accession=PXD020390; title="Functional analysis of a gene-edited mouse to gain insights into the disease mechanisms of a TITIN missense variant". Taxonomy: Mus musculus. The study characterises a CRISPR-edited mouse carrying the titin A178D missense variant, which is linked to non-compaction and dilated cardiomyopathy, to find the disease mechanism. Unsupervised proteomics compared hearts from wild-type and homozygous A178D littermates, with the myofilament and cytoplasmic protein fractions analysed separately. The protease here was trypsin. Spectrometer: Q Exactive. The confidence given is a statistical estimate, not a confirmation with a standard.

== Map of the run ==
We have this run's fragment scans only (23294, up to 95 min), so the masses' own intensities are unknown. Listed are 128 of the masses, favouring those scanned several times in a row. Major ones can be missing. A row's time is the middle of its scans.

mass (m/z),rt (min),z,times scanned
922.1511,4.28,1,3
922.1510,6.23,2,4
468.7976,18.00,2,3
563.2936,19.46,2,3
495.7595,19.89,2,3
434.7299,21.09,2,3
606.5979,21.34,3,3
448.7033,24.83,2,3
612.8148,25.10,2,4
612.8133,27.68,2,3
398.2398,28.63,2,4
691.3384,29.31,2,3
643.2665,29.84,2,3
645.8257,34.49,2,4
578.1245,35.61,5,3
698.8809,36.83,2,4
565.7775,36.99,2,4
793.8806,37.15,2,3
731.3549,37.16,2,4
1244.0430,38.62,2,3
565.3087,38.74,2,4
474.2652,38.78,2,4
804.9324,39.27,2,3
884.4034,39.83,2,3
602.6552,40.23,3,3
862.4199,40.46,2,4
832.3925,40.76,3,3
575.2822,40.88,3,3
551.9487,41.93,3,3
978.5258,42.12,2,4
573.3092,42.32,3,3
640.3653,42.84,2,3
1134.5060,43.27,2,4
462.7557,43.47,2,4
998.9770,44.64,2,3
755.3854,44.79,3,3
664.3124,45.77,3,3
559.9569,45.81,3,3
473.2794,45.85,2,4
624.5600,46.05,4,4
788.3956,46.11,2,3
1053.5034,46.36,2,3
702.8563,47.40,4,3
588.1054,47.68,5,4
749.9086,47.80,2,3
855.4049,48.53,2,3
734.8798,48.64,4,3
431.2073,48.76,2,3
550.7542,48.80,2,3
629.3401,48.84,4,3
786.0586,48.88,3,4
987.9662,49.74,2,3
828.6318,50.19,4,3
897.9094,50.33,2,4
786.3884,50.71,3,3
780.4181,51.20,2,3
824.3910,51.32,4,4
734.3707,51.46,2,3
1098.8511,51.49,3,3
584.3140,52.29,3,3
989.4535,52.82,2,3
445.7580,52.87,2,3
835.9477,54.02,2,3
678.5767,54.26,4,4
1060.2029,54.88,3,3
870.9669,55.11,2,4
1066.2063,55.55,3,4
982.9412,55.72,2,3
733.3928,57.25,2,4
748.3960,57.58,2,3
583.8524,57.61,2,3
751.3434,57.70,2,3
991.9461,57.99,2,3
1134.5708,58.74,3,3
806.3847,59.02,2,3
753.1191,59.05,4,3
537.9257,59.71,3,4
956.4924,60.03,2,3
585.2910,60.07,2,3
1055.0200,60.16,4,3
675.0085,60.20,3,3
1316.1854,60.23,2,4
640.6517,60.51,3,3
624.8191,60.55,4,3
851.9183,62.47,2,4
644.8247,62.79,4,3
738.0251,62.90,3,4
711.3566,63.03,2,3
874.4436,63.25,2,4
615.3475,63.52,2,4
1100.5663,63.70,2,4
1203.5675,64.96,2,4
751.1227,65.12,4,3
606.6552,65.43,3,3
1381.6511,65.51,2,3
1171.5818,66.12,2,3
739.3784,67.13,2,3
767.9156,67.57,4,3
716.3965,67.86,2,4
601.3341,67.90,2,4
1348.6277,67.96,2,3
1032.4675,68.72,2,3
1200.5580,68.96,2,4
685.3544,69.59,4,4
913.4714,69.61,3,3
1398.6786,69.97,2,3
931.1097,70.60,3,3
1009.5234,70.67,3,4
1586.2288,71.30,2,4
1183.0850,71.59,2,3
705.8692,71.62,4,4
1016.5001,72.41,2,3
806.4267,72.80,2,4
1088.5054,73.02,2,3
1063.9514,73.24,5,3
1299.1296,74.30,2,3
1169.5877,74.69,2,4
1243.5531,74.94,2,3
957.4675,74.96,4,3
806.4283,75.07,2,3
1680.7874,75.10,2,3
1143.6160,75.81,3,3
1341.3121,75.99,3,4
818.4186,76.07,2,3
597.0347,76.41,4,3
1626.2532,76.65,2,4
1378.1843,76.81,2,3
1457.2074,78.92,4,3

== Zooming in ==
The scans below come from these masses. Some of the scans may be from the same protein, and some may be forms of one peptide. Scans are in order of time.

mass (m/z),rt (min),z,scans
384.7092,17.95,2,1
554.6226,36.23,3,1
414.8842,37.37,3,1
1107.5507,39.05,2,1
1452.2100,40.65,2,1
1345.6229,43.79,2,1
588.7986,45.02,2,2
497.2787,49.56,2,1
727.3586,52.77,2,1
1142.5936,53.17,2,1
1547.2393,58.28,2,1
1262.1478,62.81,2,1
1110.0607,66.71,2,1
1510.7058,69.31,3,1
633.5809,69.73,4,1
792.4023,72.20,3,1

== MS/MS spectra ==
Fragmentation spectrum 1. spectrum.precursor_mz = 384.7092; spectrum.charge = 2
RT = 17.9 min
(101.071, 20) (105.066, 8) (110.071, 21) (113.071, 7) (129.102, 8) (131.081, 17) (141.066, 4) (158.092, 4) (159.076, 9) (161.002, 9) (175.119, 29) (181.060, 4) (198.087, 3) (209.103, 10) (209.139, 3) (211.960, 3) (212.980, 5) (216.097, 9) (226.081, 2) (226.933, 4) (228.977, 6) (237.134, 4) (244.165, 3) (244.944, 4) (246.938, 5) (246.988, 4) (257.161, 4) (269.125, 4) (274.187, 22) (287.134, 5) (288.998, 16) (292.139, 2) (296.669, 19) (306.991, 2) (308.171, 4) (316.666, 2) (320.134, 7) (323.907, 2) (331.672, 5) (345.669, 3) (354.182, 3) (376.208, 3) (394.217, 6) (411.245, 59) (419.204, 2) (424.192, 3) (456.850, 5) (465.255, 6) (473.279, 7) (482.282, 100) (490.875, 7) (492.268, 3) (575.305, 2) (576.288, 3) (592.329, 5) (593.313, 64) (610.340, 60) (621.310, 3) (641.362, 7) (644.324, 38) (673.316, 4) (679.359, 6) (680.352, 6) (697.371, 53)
Putative IDs:
1. ASQAHVR (confidence 0.99)
Protein: PDZ and LIM domain protein 5 (Pdlim5, Q8CI51)
Peak labels:
101.071,imm. Q
110.071,imm. H
131.081,a(2)
141.066,b(2)-H2O
158.092,y(1)-NH3
159.076,b(2)
175.119,y(1)
198.087,SQ-H2O internal
209.103,AH internal
209.139,HV-CO internal
216.097,SQ internal
237.134,HV internal
257.161,y(2)-NH3
269.125,b(3)-H2O
274.187,y(2)
287.134,b(3)
308.171,AHV internal
394.217,y(3)-NH3
411.245,y(3)
424.192,SQAH internal
465.255,y(4)-NH3
482.282,y(4)
576.288,b(6)-H2O
593.313,y(5)-NH3
610.340,y(5)
679.359,y(6)-H2O
680.352,y(6)-NH3
697.371,y(6)

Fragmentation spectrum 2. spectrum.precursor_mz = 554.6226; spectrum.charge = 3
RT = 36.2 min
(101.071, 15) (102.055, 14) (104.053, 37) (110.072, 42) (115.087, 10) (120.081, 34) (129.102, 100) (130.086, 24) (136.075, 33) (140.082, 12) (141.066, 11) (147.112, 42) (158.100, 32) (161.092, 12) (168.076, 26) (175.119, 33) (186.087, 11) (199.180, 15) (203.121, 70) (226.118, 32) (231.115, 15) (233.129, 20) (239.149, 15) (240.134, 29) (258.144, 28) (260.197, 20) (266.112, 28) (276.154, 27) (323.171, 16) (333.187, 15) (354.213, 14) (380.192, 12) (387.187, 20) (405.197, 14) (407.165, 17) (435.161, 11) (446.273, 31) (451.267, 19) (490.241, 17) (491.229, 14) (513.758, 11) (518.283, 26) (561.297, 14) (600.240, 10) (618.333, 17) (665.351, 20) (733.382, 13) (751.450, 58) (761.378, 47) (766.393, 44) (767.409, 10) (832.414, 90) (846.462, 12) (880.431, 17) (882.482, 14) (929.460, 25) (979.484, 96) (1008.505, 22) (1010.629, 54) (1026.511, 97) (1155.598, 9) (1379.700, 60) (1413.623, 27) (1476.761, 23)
Putative IDs:
1. QGPPQKPYTFLEEK (confidence 0.99)
Protein: Striated muscle-specific serine/threonine-protein kinase (Speg, Q62407)
Peak labels:
101.071,a(1)
102.055,imm. E
120.081,imm. F
129.102,y(1)-H2O
130.086,y(1)-NH3
136.075,imm. Y
147.112,y(1)
168.076,b(2)-H2O
186.087,b(2)
226.118,PQ internal
258.144,y(2)-H2O
266.112,b(3)-NH3
276.154,y(2)
323.171,PPQ internal
354.213,PQK internal
380.192,b(4)
387.187,y(3)-H2O
405.197,y(3)
451.267,PPQK internal
490.241,b(5)-H2O
513.758,y(8)++
518.283,y(4)
618.333,b(6)-H2O
665.351,y(5)
766.393,y(6)
929.460,y(7)
1008.505,y(8)-H2O
1026.511,y(8)
1476.761,y(12)

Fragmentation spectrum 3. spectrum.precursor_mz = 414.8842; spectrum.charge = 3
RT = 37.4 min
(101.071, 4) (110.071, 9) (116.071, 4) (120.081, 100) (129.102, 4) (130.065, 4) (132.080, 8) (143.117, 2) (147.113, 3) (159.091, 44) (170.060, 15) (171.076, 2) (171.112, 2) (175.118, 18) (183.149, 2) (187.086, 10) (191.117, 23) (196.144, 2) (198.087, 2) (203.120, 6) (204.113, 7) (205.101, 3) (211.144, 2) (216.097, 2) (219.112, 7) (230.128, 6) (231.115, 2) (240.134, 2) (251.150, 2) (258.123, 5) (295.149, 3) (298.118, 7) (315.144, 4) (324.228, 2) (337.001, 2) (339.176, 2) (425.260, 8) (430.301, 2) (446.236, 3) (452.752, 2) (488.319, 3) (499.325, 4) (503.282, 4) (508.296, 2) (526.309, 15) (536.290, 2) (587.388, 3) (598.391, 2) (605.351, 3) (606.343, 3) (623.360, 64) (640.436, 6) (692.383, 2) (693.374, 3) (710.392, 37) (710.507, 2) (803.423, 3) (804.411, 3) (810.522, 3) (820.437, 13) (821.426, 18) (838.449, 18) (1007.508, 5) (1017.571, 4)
Putative IDs:
1. FAWQSPTIHR (confidence 0.99)
Protein: Sorbin and SH3 domain containing 1 (Sorbs1, A0A668KLG2)
Peak labels:
101.071,imm. Q
110.071,imm. H
120.081,imm. F
159.091,imm. W
175.118,y(1)
191.117,a(2)
198.087,QS-H2O internal
216.097,QS internal
219.112,b(2)
230.128,AW-CO internal
251.150,IH internal
258.123,AW internal
295.149,y(2)-NH3
315.144,WQ internal
425.260,y(3)
508.296,y(4)-H2O
526.309,y(4)
605.351,y(5)-H2O
623.360,y(5)
692.383,y(6)-H2O
710.392,y(6)
820.437,y(7)-H2O
821.426,y(7)-NH3
838.449,y(7)
1007.508,y(8)-NH3

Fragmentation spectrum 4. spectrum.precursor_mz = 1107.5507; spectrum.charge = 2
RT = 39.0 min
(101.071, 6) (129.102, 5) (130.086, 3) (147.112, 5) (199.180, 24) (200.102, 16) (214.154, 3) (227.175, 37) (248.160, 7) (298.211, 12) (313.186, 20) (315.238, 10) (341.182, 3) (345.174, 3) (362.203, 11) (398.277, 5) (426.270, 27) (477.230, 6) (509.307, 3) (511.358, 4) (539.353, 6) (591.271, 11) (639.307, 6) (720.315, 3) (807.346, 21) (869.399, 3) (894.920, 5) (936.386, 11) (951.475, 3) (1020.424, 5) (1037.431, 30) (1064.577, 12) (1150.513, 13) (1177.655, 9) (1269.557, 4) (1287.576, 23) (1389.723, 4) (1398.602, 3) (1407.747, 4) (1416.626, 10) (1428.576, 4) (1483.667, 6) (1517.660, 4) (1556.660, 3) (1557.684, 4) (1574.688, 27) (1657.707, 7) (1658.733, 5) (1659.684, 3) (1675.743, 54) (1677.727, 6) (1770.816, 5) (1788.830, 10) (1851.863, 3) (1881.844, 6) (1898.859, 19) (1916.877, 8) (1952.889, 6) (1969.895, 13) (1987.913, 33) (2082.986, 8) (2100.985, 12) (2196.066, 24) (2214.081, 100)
Putative IDs:
1. ILAQITGTEHLTESENDNTK (confidence 0.99)
Protein: PDZ and LIM domain protein 5 (Pdlim5, Q8CI51)
Peak labels:
101.071,imm. Q
129.102,y(1)-H2O
130.086,y(1)-NH3
147.112,y(1)
199.180,a(2)
200.102,AQ internal
227.175,b(2)
248.160,y(2)
298.211,b(3)
313.186,LAQ internal
345.174,y(3)-NH3
362.203,y(3)
398.277,a(4)
426.270,b(4)
477.230,y(4)
511.358,a(5)
539.353,b(5)
591.271,y(5)
720.315,y(6)
807.346,y(7)
894.920,y(16)++
936.386,y(8)
1037.431,y(9)
1064.577,b(10)
1150.513,y(10)
1177.655,b(11)
1269.557,y(11)-H2O
1287.576,y(11)
1389.723,b(13)-H2O
1398.602,y(12)-H2O
1407.747,b(13)
1416.626,y(12)
1517.660,y(13)
1574.688,y(14)
1675.743,y(15)
1770.816,y(16)-H2O
1788.830,y(16)
1898.859,y(17)-H2O
1916.877,y(17)
1969.895,y(18)-H2O
1987.913,y(18)
2082.986,y(19)-H2O
2100.985,y(19)
2214.081,parent

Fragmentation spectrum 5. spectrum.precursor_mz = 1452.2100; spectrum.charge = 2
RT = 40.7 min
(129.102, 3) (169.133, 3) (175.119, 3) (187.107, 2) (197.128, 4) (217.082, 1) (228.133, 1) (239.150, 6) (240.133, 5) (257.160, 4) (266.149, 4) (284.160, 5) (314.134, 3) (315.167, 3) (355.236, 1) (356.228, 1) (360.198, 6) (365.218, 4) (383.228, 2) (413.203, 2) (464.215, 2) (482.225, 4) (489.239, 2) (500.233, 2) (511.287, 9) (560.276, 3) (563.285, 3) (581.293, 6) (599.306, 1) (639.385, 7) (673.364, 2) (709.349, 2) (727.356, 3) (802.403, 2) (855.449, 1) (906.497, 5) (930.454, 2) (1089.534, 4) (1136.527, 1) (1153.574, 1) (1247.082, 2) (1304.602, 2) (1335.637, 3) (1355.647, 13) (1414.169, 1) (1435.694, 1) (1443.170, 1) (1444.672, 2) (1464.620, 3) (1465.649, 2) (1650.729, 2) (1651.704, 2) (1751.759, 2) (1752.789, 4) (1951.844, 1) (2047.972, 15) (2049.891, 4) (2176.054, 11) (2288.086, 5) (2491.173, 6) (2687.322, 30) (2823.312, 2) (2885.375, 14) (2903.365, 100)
Putative IDs:
1. SEPVSVQKPTVTSVC(+57.02)SESAQELAEGQR (confidence 0.99)
Protein: a variant or close relative of PDZ and LIM domain protein 5 (Pdlim5, Q8CI51)
Peak labels:
175.119,y(1)
217.082,b(2)
266.149,PVS-H2O internal
284.160,PVS internal
314.134,b(3)
315.167,SVQ internal
356.228,VQK internal
360.198,y(3)
383.228,PVSV internal
413.203,b(4)
482.225,b(5)-H2O
489.239,y(4)
500.233,b(5)
511.287,PVSVQ internal
560.276,y(5)
581.293,b(6)-H2O
599.306,b(6)
673.364,y(6)
709.349,b(7)-H2O
727.356,b(7)
802.403,y(7)
855.449,b(8)
930.454,y(8)
1304.602,y(12)
1335.637,y(25)-NH3++
1464.620,y(13)
1650.729,y(15)
1751.759,y(16)
2288.086,y(21)-NH3
2491.173,y(23)
2687.322,y(25)

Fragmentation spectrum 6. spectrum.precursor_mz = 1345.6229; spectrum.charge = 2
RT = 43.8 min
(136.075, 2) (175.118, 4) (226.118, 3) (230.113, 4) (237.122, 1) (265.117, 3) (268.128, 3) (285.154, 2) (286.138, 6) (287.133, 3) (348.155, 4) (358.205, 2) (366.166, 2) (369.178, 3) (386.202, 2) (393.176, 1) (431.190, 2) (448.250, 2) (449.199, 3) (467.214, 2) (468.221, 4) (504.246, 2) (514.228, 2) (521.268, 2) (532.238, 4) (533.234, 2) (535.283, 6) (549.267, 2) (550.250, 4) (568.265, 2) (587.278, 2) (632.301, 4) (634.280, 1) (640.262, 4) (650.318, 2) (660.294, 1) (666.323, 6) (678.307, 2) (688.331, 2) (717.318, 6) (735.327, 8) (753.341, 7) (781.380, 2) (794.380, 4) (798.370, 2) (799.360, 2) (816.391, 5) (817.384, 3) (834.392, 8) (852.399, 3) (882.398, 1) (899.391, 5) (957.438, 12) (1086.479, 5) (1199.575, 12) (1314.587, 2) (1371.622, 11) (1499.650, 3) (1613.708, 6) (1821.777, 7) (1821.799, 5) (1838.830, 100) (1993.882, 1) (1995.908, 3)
Putative IDs:
1. TTTYTQGVPQNQGDLEYQMSTTAR (confidence 0.99)
Protein: Junction plakoglobin (Jup, Q02257)
Peak labels:
136.075,imm. Y
175.118,y(1)
226.118,PQ internal
230.113,TQ internal
237.122,TY-CO internal
265.117,TY internal
285.154,QGV internal
286.138,b(3)-H2O
287.133,TQG internal
348.155,TTY-H2O internal
366.166,TTY internal
386.202,TQGV internal
393.176,YTQ internal
448.250,y(4)
449.199,b(4)-H2O
467.214,b(4)
468.221,PQNQ internal
535.283,y(5)
550.250,b(5)-H2O
568.265,b(5)
640.262,PQNQGD internal
666.323,y(6)
678.307,b(6)-H2O
735.327,b(7)-H2O
753.341,b(7)
794.380,y(7)
798.370,y(14)-H2O++
834.392,b(8)-H2O
852.399,b(8)
957.438,y(8)
1086.479,y(9)
1199.575,y(10)
1314.587,y(11)
1371.622,y(12)
1499.650,y(13)
1613.708,y(14)
1821.799,y(16)-NH3
1838.830,y(16)

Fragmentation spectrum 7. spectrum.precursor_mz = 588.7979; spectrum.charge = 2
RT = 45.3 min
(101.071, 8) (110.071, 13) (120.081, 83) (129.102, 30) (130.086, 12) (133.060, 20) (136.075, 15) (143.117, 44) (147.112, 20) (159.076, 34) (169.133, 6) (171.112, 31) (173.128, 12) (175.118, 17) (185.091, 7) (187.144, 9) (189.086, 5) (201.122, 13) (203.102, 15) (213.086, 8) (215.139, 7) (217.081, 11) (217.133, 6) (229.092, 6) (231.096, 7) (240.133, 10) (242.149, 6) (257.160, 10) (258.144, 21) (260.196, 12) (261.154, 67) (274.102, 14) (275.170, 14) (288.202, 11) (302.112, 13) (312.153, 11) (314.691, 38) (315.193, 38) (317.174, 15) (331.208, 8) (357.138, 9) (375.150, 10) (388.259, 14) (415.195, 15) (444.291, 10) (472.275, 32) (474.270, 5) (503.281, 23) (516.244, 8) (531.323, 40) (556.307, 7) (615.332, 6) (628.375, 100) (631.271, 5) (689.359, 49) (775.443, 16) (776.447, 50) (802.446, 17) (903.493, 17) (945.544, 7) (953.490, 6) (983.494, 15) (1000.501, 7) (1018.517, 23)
Putative IDs:
1. SADTLWDIQK (confidence 0.99)
Protein: L-lactate dehydrogenase B chain (Ldhb, P16125)
Peak labels:
101.071,imm. Q
129.102,y(1)-H2O
130.086,y(1)-NH3
147.112,y(1)
159.076,b(2)
257.160,y(2)-H2O
258.144,y(2)-NH3
274.102,b(3)
275.170,y(2)
357.138,b(4)-H2O
375.150,b(4)
415.195,LWD internal
503.281,y(4)
516.244,DTLW internal
689.359,y(5)
802.446,y(6)
903.493,y(7)
1000.501,y(8)-H2O
1018.517,y(8)

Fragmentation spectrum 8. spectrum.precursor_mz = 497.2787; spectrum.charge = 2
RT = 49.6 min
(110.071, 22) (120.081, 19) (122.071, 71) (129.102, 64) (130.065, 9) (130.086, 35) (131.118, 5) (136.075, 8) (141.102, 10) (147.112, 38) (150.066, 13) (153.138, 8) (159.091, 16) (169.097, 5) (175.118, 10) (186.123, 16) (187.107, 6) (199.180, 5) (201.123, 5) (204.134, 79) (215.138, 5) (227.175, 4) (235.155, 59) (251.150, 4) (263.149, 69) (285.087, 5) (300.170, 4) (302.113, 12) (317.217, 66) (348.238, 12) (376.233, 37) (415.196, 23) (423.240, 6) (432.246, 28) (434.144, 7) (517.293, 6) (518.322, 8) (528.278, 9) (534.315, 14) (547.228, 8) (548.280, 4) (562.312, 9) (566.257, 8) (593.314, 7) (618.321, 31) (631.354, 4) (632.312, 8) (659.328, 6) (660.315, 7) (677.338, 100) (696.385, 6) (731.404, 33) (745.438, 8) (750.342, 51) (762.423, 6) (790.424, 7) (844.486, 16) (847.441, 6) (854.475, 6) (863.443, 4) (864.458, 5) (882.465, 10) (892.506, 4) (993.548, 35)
Putative IDs:
1. TSPLMFIGK (confidence 0.70)
Protein: Seminal vesicle secretory protein 3A (Svs3a, F2Z472), if the peptide is right
Peak labels:
120.081,imm. F
129.102,y(1)-H2O
130.086,y(1)-NH3
147.112,y(1)
186.123,y(2)-H2O
187.107,y(2)-NH3
204.134,y(2)
317.217,y(3)
659.328,b(6)-H2O
677.338,b(6)
762.423,a(7)
790.424,b(7)
847.441,b(8)
892.506,y(8)
993.548,parent

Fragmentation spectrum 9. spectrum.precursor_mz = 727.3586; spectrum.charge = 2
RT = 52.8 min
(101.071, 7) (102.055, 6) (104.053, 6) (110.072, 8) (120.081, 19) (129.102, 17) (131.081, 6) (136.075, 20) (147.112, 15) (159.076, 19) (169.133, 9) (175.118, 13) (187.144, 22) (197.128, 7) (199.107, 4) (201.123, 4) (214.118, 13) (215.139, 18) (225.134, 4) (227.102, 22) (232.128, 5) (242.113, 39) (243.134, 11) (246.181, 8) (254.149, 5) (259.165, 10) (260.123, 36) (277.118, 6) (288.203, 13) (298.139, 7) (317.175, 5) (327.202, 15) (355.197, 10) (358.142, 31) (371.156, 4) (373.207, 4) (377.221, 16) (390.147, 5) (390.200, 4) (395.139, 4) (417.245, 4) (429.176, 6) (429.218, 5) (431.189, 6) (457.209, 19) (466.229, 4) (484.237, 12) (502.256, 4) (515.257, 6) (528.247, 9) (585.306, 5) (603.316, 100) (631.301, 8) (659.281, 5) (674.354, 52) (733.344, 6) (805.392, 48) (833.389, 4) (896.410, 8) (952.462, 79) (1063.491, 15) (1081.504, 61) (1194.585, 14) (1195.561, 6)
Putative IDs:
1. TGTLEFMAPEMVK (confidence 0.99)
Protein: Striated muscle-specific serine/threonine-protein kinase (Speg, Q62407)
Peak labels:
102.055,imm. E
104.053,imm. M
120.081,imm. F
129.102,y(1)-H2O
131.081,a(2)
147.112,y(1)
159.076,b(2)
187.144,TL-CO internal
197.128,TL-H2O internal
199.107,PE-CO internal
215.139,TL internal
227.102,PE internal
232.128,a(3)
242.113,b(3)-H2O
243.134,LE internal
246.181,y(2)
260.123,b(3)
277.118,EF internal
298.139,APE internal
355.197,b(4)-H2O
358.142,PEM internal
373.207,b(4)
377.221,y(3)
390.200,LEF internal
429.176,MAPE internal
457.209,PEMV internal
484.237,b(5)-H2O
585.306,y(5)-H2O
603.316,y(5)
674.354,y(6)
805.392,y(7)
833.389,b(8)-H2O
952.462,y(8)
1063.491,y(9)-H2O
1081.504,y(9)
1194.585,y(10)

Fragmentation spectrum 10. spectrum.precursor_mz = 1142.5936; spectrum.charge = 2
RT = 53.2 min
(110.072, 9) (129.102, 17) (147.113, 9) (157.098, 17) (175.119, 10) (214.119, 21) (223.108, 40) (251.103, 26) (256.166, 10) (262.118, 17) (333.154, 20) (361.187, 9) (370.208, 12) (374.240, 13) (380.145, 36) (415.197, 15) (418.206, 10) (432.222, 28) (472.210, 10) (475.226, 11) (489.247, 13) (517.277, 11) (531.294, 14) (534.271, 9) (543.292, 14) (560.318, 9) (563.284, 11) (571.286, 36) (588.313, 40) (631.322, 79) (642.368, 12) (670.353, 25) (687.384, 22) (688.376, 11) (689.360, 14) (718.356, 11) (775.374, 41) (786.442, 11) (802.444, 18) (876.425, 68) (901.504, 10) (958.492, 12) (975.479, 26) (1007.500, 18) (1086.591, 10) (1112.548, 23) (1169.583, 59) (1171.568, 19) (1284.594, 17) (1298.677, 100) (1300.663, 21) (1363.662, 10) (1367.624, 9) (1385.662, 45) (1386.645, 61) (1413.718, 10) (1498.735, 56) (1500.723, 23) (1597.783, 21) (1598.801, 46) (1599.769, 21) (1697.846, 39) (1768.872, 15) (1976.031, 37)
Putative IDs:
1. GVVNFAVVITDGHVTGSPC(+57.02)GGIK (confidence 0.99)
Protein: Collagen alpha-2(VI) chain (Col6a2, Q02788)
Peak labels:
110.072,imm. H
129.102,a(2)
147.113,y(1)
157.098,b(2)
214.119,VN internal
256.166,b(3)
262.118,NF internal
333.154,NFA internal
361.187,VNF internal
370.208,b(4)
374.240,y(4)
432.222,VNFA internal
517.277,b(5)
534.271,y(5)
560.318,a(6)
571.286,b(6)-NH3
588.313,b(6)
631.322,y(6)
670.353,b(7)-NH3
687.384,b(7)
718.356,y(7)
775.374,y(8)
786.442,b(8)
876.425,y(9)
975.479,y(10)
1112.548,y(11)
1169.583,y(12)
1284.594,y(13)
1367.624,y(14)-H2O
1385.662,y(14)
1498.735,y(15)
1597.783,y(16)

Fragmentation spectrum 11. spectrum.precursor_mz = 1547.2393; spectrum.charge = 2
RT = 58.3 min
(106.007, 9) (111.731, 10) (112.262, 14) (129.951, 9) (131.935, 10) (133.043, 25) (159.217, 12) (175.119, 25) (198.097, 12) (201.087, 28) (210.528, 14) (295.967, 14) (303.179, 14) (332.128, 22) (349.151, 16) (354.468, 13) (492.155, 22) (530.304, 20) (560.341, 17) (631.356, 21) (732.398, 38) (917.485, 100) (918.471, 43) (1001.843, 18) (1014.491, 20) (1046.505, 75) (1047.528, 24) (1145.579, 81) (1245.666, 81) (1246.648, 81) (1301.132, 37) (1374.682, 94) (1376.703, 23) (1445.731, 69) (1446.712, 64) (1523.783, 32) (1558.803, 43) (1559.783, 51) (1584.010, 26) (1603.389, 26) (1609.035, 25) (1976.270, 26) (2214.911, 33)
Putative IDs:
1. EAMC(+57.02)PGVSGEDSSLLLATQVEGQTTNLQR picked at isotope +2 (confidence 0.98)
Protein: Junction plakoglobin (Jup, Q02257)
Peak labels:
133.043,imm. C(cam)
175.119,y(1)
201.087,b(2)
303.179,y(2)
332.128,b(3)
492.155,b(4)
530.304,y(4)
631.356,y(5)
732.398,y(6)
917.485,y(8)
1046.505,y(9)
1145.579,y(10)
1374.682,y(12)
1445.731,y(13)
1558.803,y(14)

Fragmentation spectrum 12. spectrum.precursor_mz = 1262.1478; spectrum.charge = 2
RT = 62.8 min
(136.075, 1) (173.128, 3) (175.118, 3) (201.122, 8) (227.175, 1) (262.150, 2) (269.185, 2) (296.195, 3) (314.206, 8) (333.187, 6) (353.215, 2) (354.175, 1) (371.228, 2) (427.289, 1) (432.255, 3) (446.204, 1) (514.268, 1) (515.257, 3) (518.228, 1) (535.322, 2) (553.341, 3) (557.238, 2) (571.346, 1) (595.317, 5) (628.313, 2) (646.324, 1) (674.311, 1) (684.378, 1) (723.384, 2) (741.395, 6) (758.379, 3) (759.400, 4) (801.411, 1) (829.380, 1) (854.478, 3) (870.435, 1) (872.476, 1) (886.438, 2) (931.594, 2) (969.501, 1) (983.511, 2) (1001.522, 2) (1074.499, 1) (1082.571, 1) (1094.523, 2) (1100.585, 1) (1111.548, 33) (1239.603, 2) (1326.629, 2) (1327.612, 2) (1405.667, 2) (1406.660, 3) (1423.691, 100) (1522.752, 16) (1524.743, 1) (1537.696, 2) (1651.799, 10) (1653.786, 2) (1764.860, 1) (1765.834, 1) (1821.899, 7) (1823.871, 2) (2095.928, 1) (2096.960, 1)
Putative IDs:
1. SLLLGSMGLEVPSQPQQYYVASR (confidence 0.99)
Protein: Sorbin and SH3 domain containing 1 (Sorbs1, A0A668KLG2)
Peak labels:
136.075,imm. Y
173.128,a(2)
175.118,y(1)
201.122,b(2)
227.175,LL internal
262.150,y(2)
296.195,b(3)-H2O
314.206,b(3)
333.187,y(3)
354.175,QPQ internal
371.228,LLGS internal
427.289,b(4)
432.255,y(4)
571.346,b(6)
595.317,y(5)
684.378,b(7)-H2O
741.395,b(8)-H2O
758.379,y(6)
759.400,b(8)
854.478,b(9)-H2O
872.476,b(9)
886.438,y(7)
983.511,b(10)-H2O
1001.522,b(10)
1094.523,y(9)-NH3
1100.585,b(11)
1111.548,y(9)
1239.603,y(10)
1326.629,y(11)
1405.667,y(12)-H2O
1406.660,y(12)-NH3
1423.691,y(12)
1522.752,y(13)
1651.799,y(14)
1821.899,y(16)

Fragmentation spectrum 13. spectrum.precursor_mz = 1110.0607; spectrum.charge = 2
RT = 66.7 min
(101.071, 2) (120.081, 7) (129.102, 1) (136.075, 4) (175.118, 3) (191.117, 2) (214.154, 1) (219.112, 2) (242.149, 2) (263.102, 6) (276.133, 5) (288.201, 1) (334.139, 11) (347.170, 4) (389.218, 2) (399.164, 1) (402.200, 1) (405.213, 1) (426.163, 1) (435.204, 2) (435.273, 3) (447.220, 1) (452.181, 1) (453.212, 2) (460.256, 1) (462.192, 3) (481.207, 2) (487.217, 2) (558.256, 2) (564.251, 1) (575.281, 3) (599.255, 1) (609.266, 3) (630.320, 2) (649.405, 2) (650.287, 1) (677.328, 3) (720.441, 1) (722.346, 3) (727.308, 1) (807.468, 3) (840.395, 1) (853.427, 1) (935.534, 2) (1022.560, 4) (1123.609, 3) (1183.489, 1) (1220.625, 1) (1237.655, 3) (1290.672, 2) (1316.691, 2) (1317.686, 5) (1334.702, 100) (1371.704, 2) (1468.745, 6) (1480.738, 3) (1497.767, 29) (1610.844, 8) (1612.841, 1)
Putative IDs:
1. FDAFQLYPNTSQSATLFLR (confidence 0.99)
Protein: Striated muscle-specific serine/threonine-protein kinase (Speg, Q62407)
Peak labels:
101.071,imm. Q
120.081,imm. F
136.075,imm. Y
175.118,y(1)
191.117,AF-CO internal
214.154,QL-CO internal
219.112,AF internal
242.149,QL internal
263.102,b(2)
276.133,FQ internal
288.201,y(2)
334.139,b(3)
347.170,AFQ internal
389.218,FQL internal
405.213,QLY internal
435.273,y(3)
453.212,a(4)
460.256,AFQL internal
481.207,b(4)
609.266,b(5)
649.405,y(5)
720.441,y(6)
722.346,b(6)
807.468,y(7)
935.534,y(8)
1022.560,y(9)
1123.609,y(10)
1220.625,y(11)-NH3
1237.655,y(11)
1316.691,y(12)-H2O
1317.686,y(12)-NH3
1334.702,y(12)
1480.738,y(13)-NH3
1497.767,y(13)
1610.844,y(14)

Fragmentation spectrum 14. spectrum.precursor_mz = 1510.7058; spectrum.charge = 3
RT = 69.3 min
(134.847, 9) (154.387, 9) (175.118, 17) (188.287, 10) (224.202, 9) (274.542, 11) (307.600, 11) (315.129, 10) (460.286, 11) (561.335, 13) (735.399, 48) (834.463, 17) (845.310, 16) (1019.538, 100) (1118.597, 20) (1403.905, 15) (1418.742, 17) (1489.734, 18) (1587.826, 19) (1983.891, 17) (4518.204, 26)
Putative IDs: no reliable match

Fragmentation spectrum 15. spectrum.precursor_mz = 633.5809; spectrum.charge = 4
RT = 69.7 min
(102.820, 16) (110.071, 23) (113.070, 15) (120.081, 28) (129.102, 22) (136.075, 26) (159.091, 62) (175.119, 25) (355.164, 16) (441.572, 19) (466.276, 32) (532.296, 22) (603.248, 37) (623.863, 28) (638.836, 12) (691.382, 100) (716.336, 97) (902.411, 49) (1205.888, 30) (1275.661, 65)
Putative IDs:
1. RMDAEIWQLLASFAAHPQPPPR (confidence 0.90)
Protein: Perlecan (heparan sulfate proteoglycan 2) (Hspg2, A0A571BD72)
Peak labels:
110.071,imm. H
120.081,imm. F
159.091,imm. W
175.119,y(1)
466.276,y(4)
603.248,b(5)
691.382,y(6)
716.336,b(6)
902.411,b(7)
1275.661,y(12)

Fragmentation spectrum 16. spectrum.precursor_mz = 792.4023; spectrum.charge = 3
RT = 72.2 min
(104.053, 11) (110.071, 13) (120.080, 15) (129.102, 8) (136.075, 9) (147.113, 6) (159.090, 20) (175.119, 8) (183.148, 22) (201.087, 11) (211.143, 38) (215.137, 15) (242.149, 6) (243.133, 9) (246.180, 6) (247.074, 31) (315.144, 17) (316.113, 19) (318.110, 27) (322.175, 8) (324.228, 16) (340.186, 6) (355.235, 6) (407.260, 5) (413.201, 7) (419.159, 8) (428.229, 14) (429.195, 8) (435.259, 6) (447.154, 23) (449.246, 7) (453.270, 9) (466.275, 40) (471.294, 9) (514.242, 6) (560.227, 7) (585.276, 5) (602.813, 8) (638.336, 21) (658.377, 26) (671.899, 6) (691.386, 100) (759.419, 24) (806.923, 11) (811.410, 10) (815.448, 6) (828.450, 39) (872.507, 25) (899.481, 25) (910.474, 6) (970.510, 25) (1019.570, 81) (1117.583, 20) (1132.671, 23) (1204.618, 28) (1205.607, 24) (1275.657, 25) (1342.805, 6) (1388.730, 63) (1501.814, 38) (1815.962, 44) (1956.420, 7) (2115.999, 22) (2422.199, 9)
Compared with scan 15, this peptide measures about 156.11 Da lighter. Recurring here: that scan's y(1), y(4), y(6) and y(12).
Putative IDs:
1. MDAEIWQLLASFAAHPQPPPR (confidence 0.99)
Protein: Perlecan (heparan sulfate proteoglycan 2) (Hspg2, A0A571BD72)
Peak labels:
104.053,imm. M
110.071,imm. H
120.080,imm. F
159.090,imm. W
175.119,y(1)
201.087,AE internal
242.149,QL internal
247.074,b(2)
315.144,WQ internal
316.113,DAE internal
318.110,b(3)
355.235,QLL internal
419.159,a(4)
428.229,IWQ internal
429.195,DAEI internal
447.154,b(4)
449.246,y(4)-NH3
466.275,y(4)
602.813,y(11)++
638.336,y(12)++
691.386,y(6)
806.923,y(15)-NH3++
811.410,y(7)-NH3
815.448,y(15)++
828.450,y(7)
899.481,y(8)
970.510,y(9)
1117.583,y(10)
1204.618,y(11)
1275.657,y(12)
1388.730,y(13)
1501.814,y(14)
1815.962,y(16)
Further peaks fit a co-eluting peptide: ELPLIFITPLSDVK, 2+, precursor 792.97. Ions: y(1) 147.113, b(2) 243.133, y(2) 246.180, b(3) 340.186, b(4) 453.270, y(6) 658.377, y(7) 759.419, y(8) 872.507, y(9) 1019.570

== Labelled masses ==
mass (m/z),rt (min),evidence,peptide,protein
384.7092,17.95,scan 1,ASQAHVR,Pdlim5
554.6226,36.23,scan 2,QGPPQKPYTFLEEK,Speg
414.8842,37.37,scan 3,FAWQSPTIHR,Sorbs1
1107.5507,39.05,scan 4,ILAQITGTEHLTESENDNTK,Pdlim5
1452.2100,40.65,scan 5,SEPVSVQKPTVTSVC(+57.02)SESAQELAEGQR,a variant or close relative of Pdlim5
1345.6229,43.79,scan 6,TTTYTQGVPQNQGDLEYQMSTTAR,Jup
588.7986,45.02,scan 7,SADTLWDIQK,Ldhb
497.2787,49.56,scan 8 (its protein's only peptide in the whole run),TSPLMFIGK (uncertain),"Svs3a, if the peptide is right (rests on one peptide)"
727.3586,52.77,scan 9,TGTLEFMAPEMVK,Speg
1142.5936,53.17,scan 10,GVVNFAVVITDGHVTGSPC(+57.02)GGIK,Col6a2
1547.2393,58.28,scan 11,EAMC(+57.02)PGVSGEDSSLLLATQVEGQTTNLQR picked at isotope +2,Jup
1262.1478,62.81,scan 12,SLLLGSMGLEVPSQPQQYYVASR,Sorbs1
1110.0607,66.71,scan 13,FDAFQLYPNTSQSATLFLR,Speg
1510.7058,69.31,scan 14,no label,-
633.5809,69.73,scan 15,RMDAEIWQLLASFAAHPQPPPR,Hspg2
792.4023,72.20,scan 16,MDAEIWQLLASFAAHPQPPPR,Hspg2

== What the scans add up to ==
- Scans 1, 4 and 5: 3 peptides of PDZ and LIM domain protein 5 (Pdlim5, Q8CI51) or of its close relatives.
- Scans 2, 9 and 13: 3 peptides of Striated muscle-specific serine/threonine-protein kinase (Speg, Q62407). These scans cover residues 2954-2967, 3117-3129 and 3173-3191 of its 3262 residues.
- Scans 3 and 12: 2 peptides of Sorbin and SH3 domain containing 1 (Sorbs1, A0A668KLG2). These scans cover residues 53-62 and 111-133 of its 352 residues.
- Scans 6 and 11: 2 peptides of Junction plakoglobin (Jup, Q02257). These scans cover residues 58-81 and 87-115 of its 745 residues.
- Scans 15 and 16: 2 peptides of Perlecan (heparan sulfate proteoglycan 2) (Hspg2, A0A571BD72). These scans cover residues 118-139 of its 239 residues.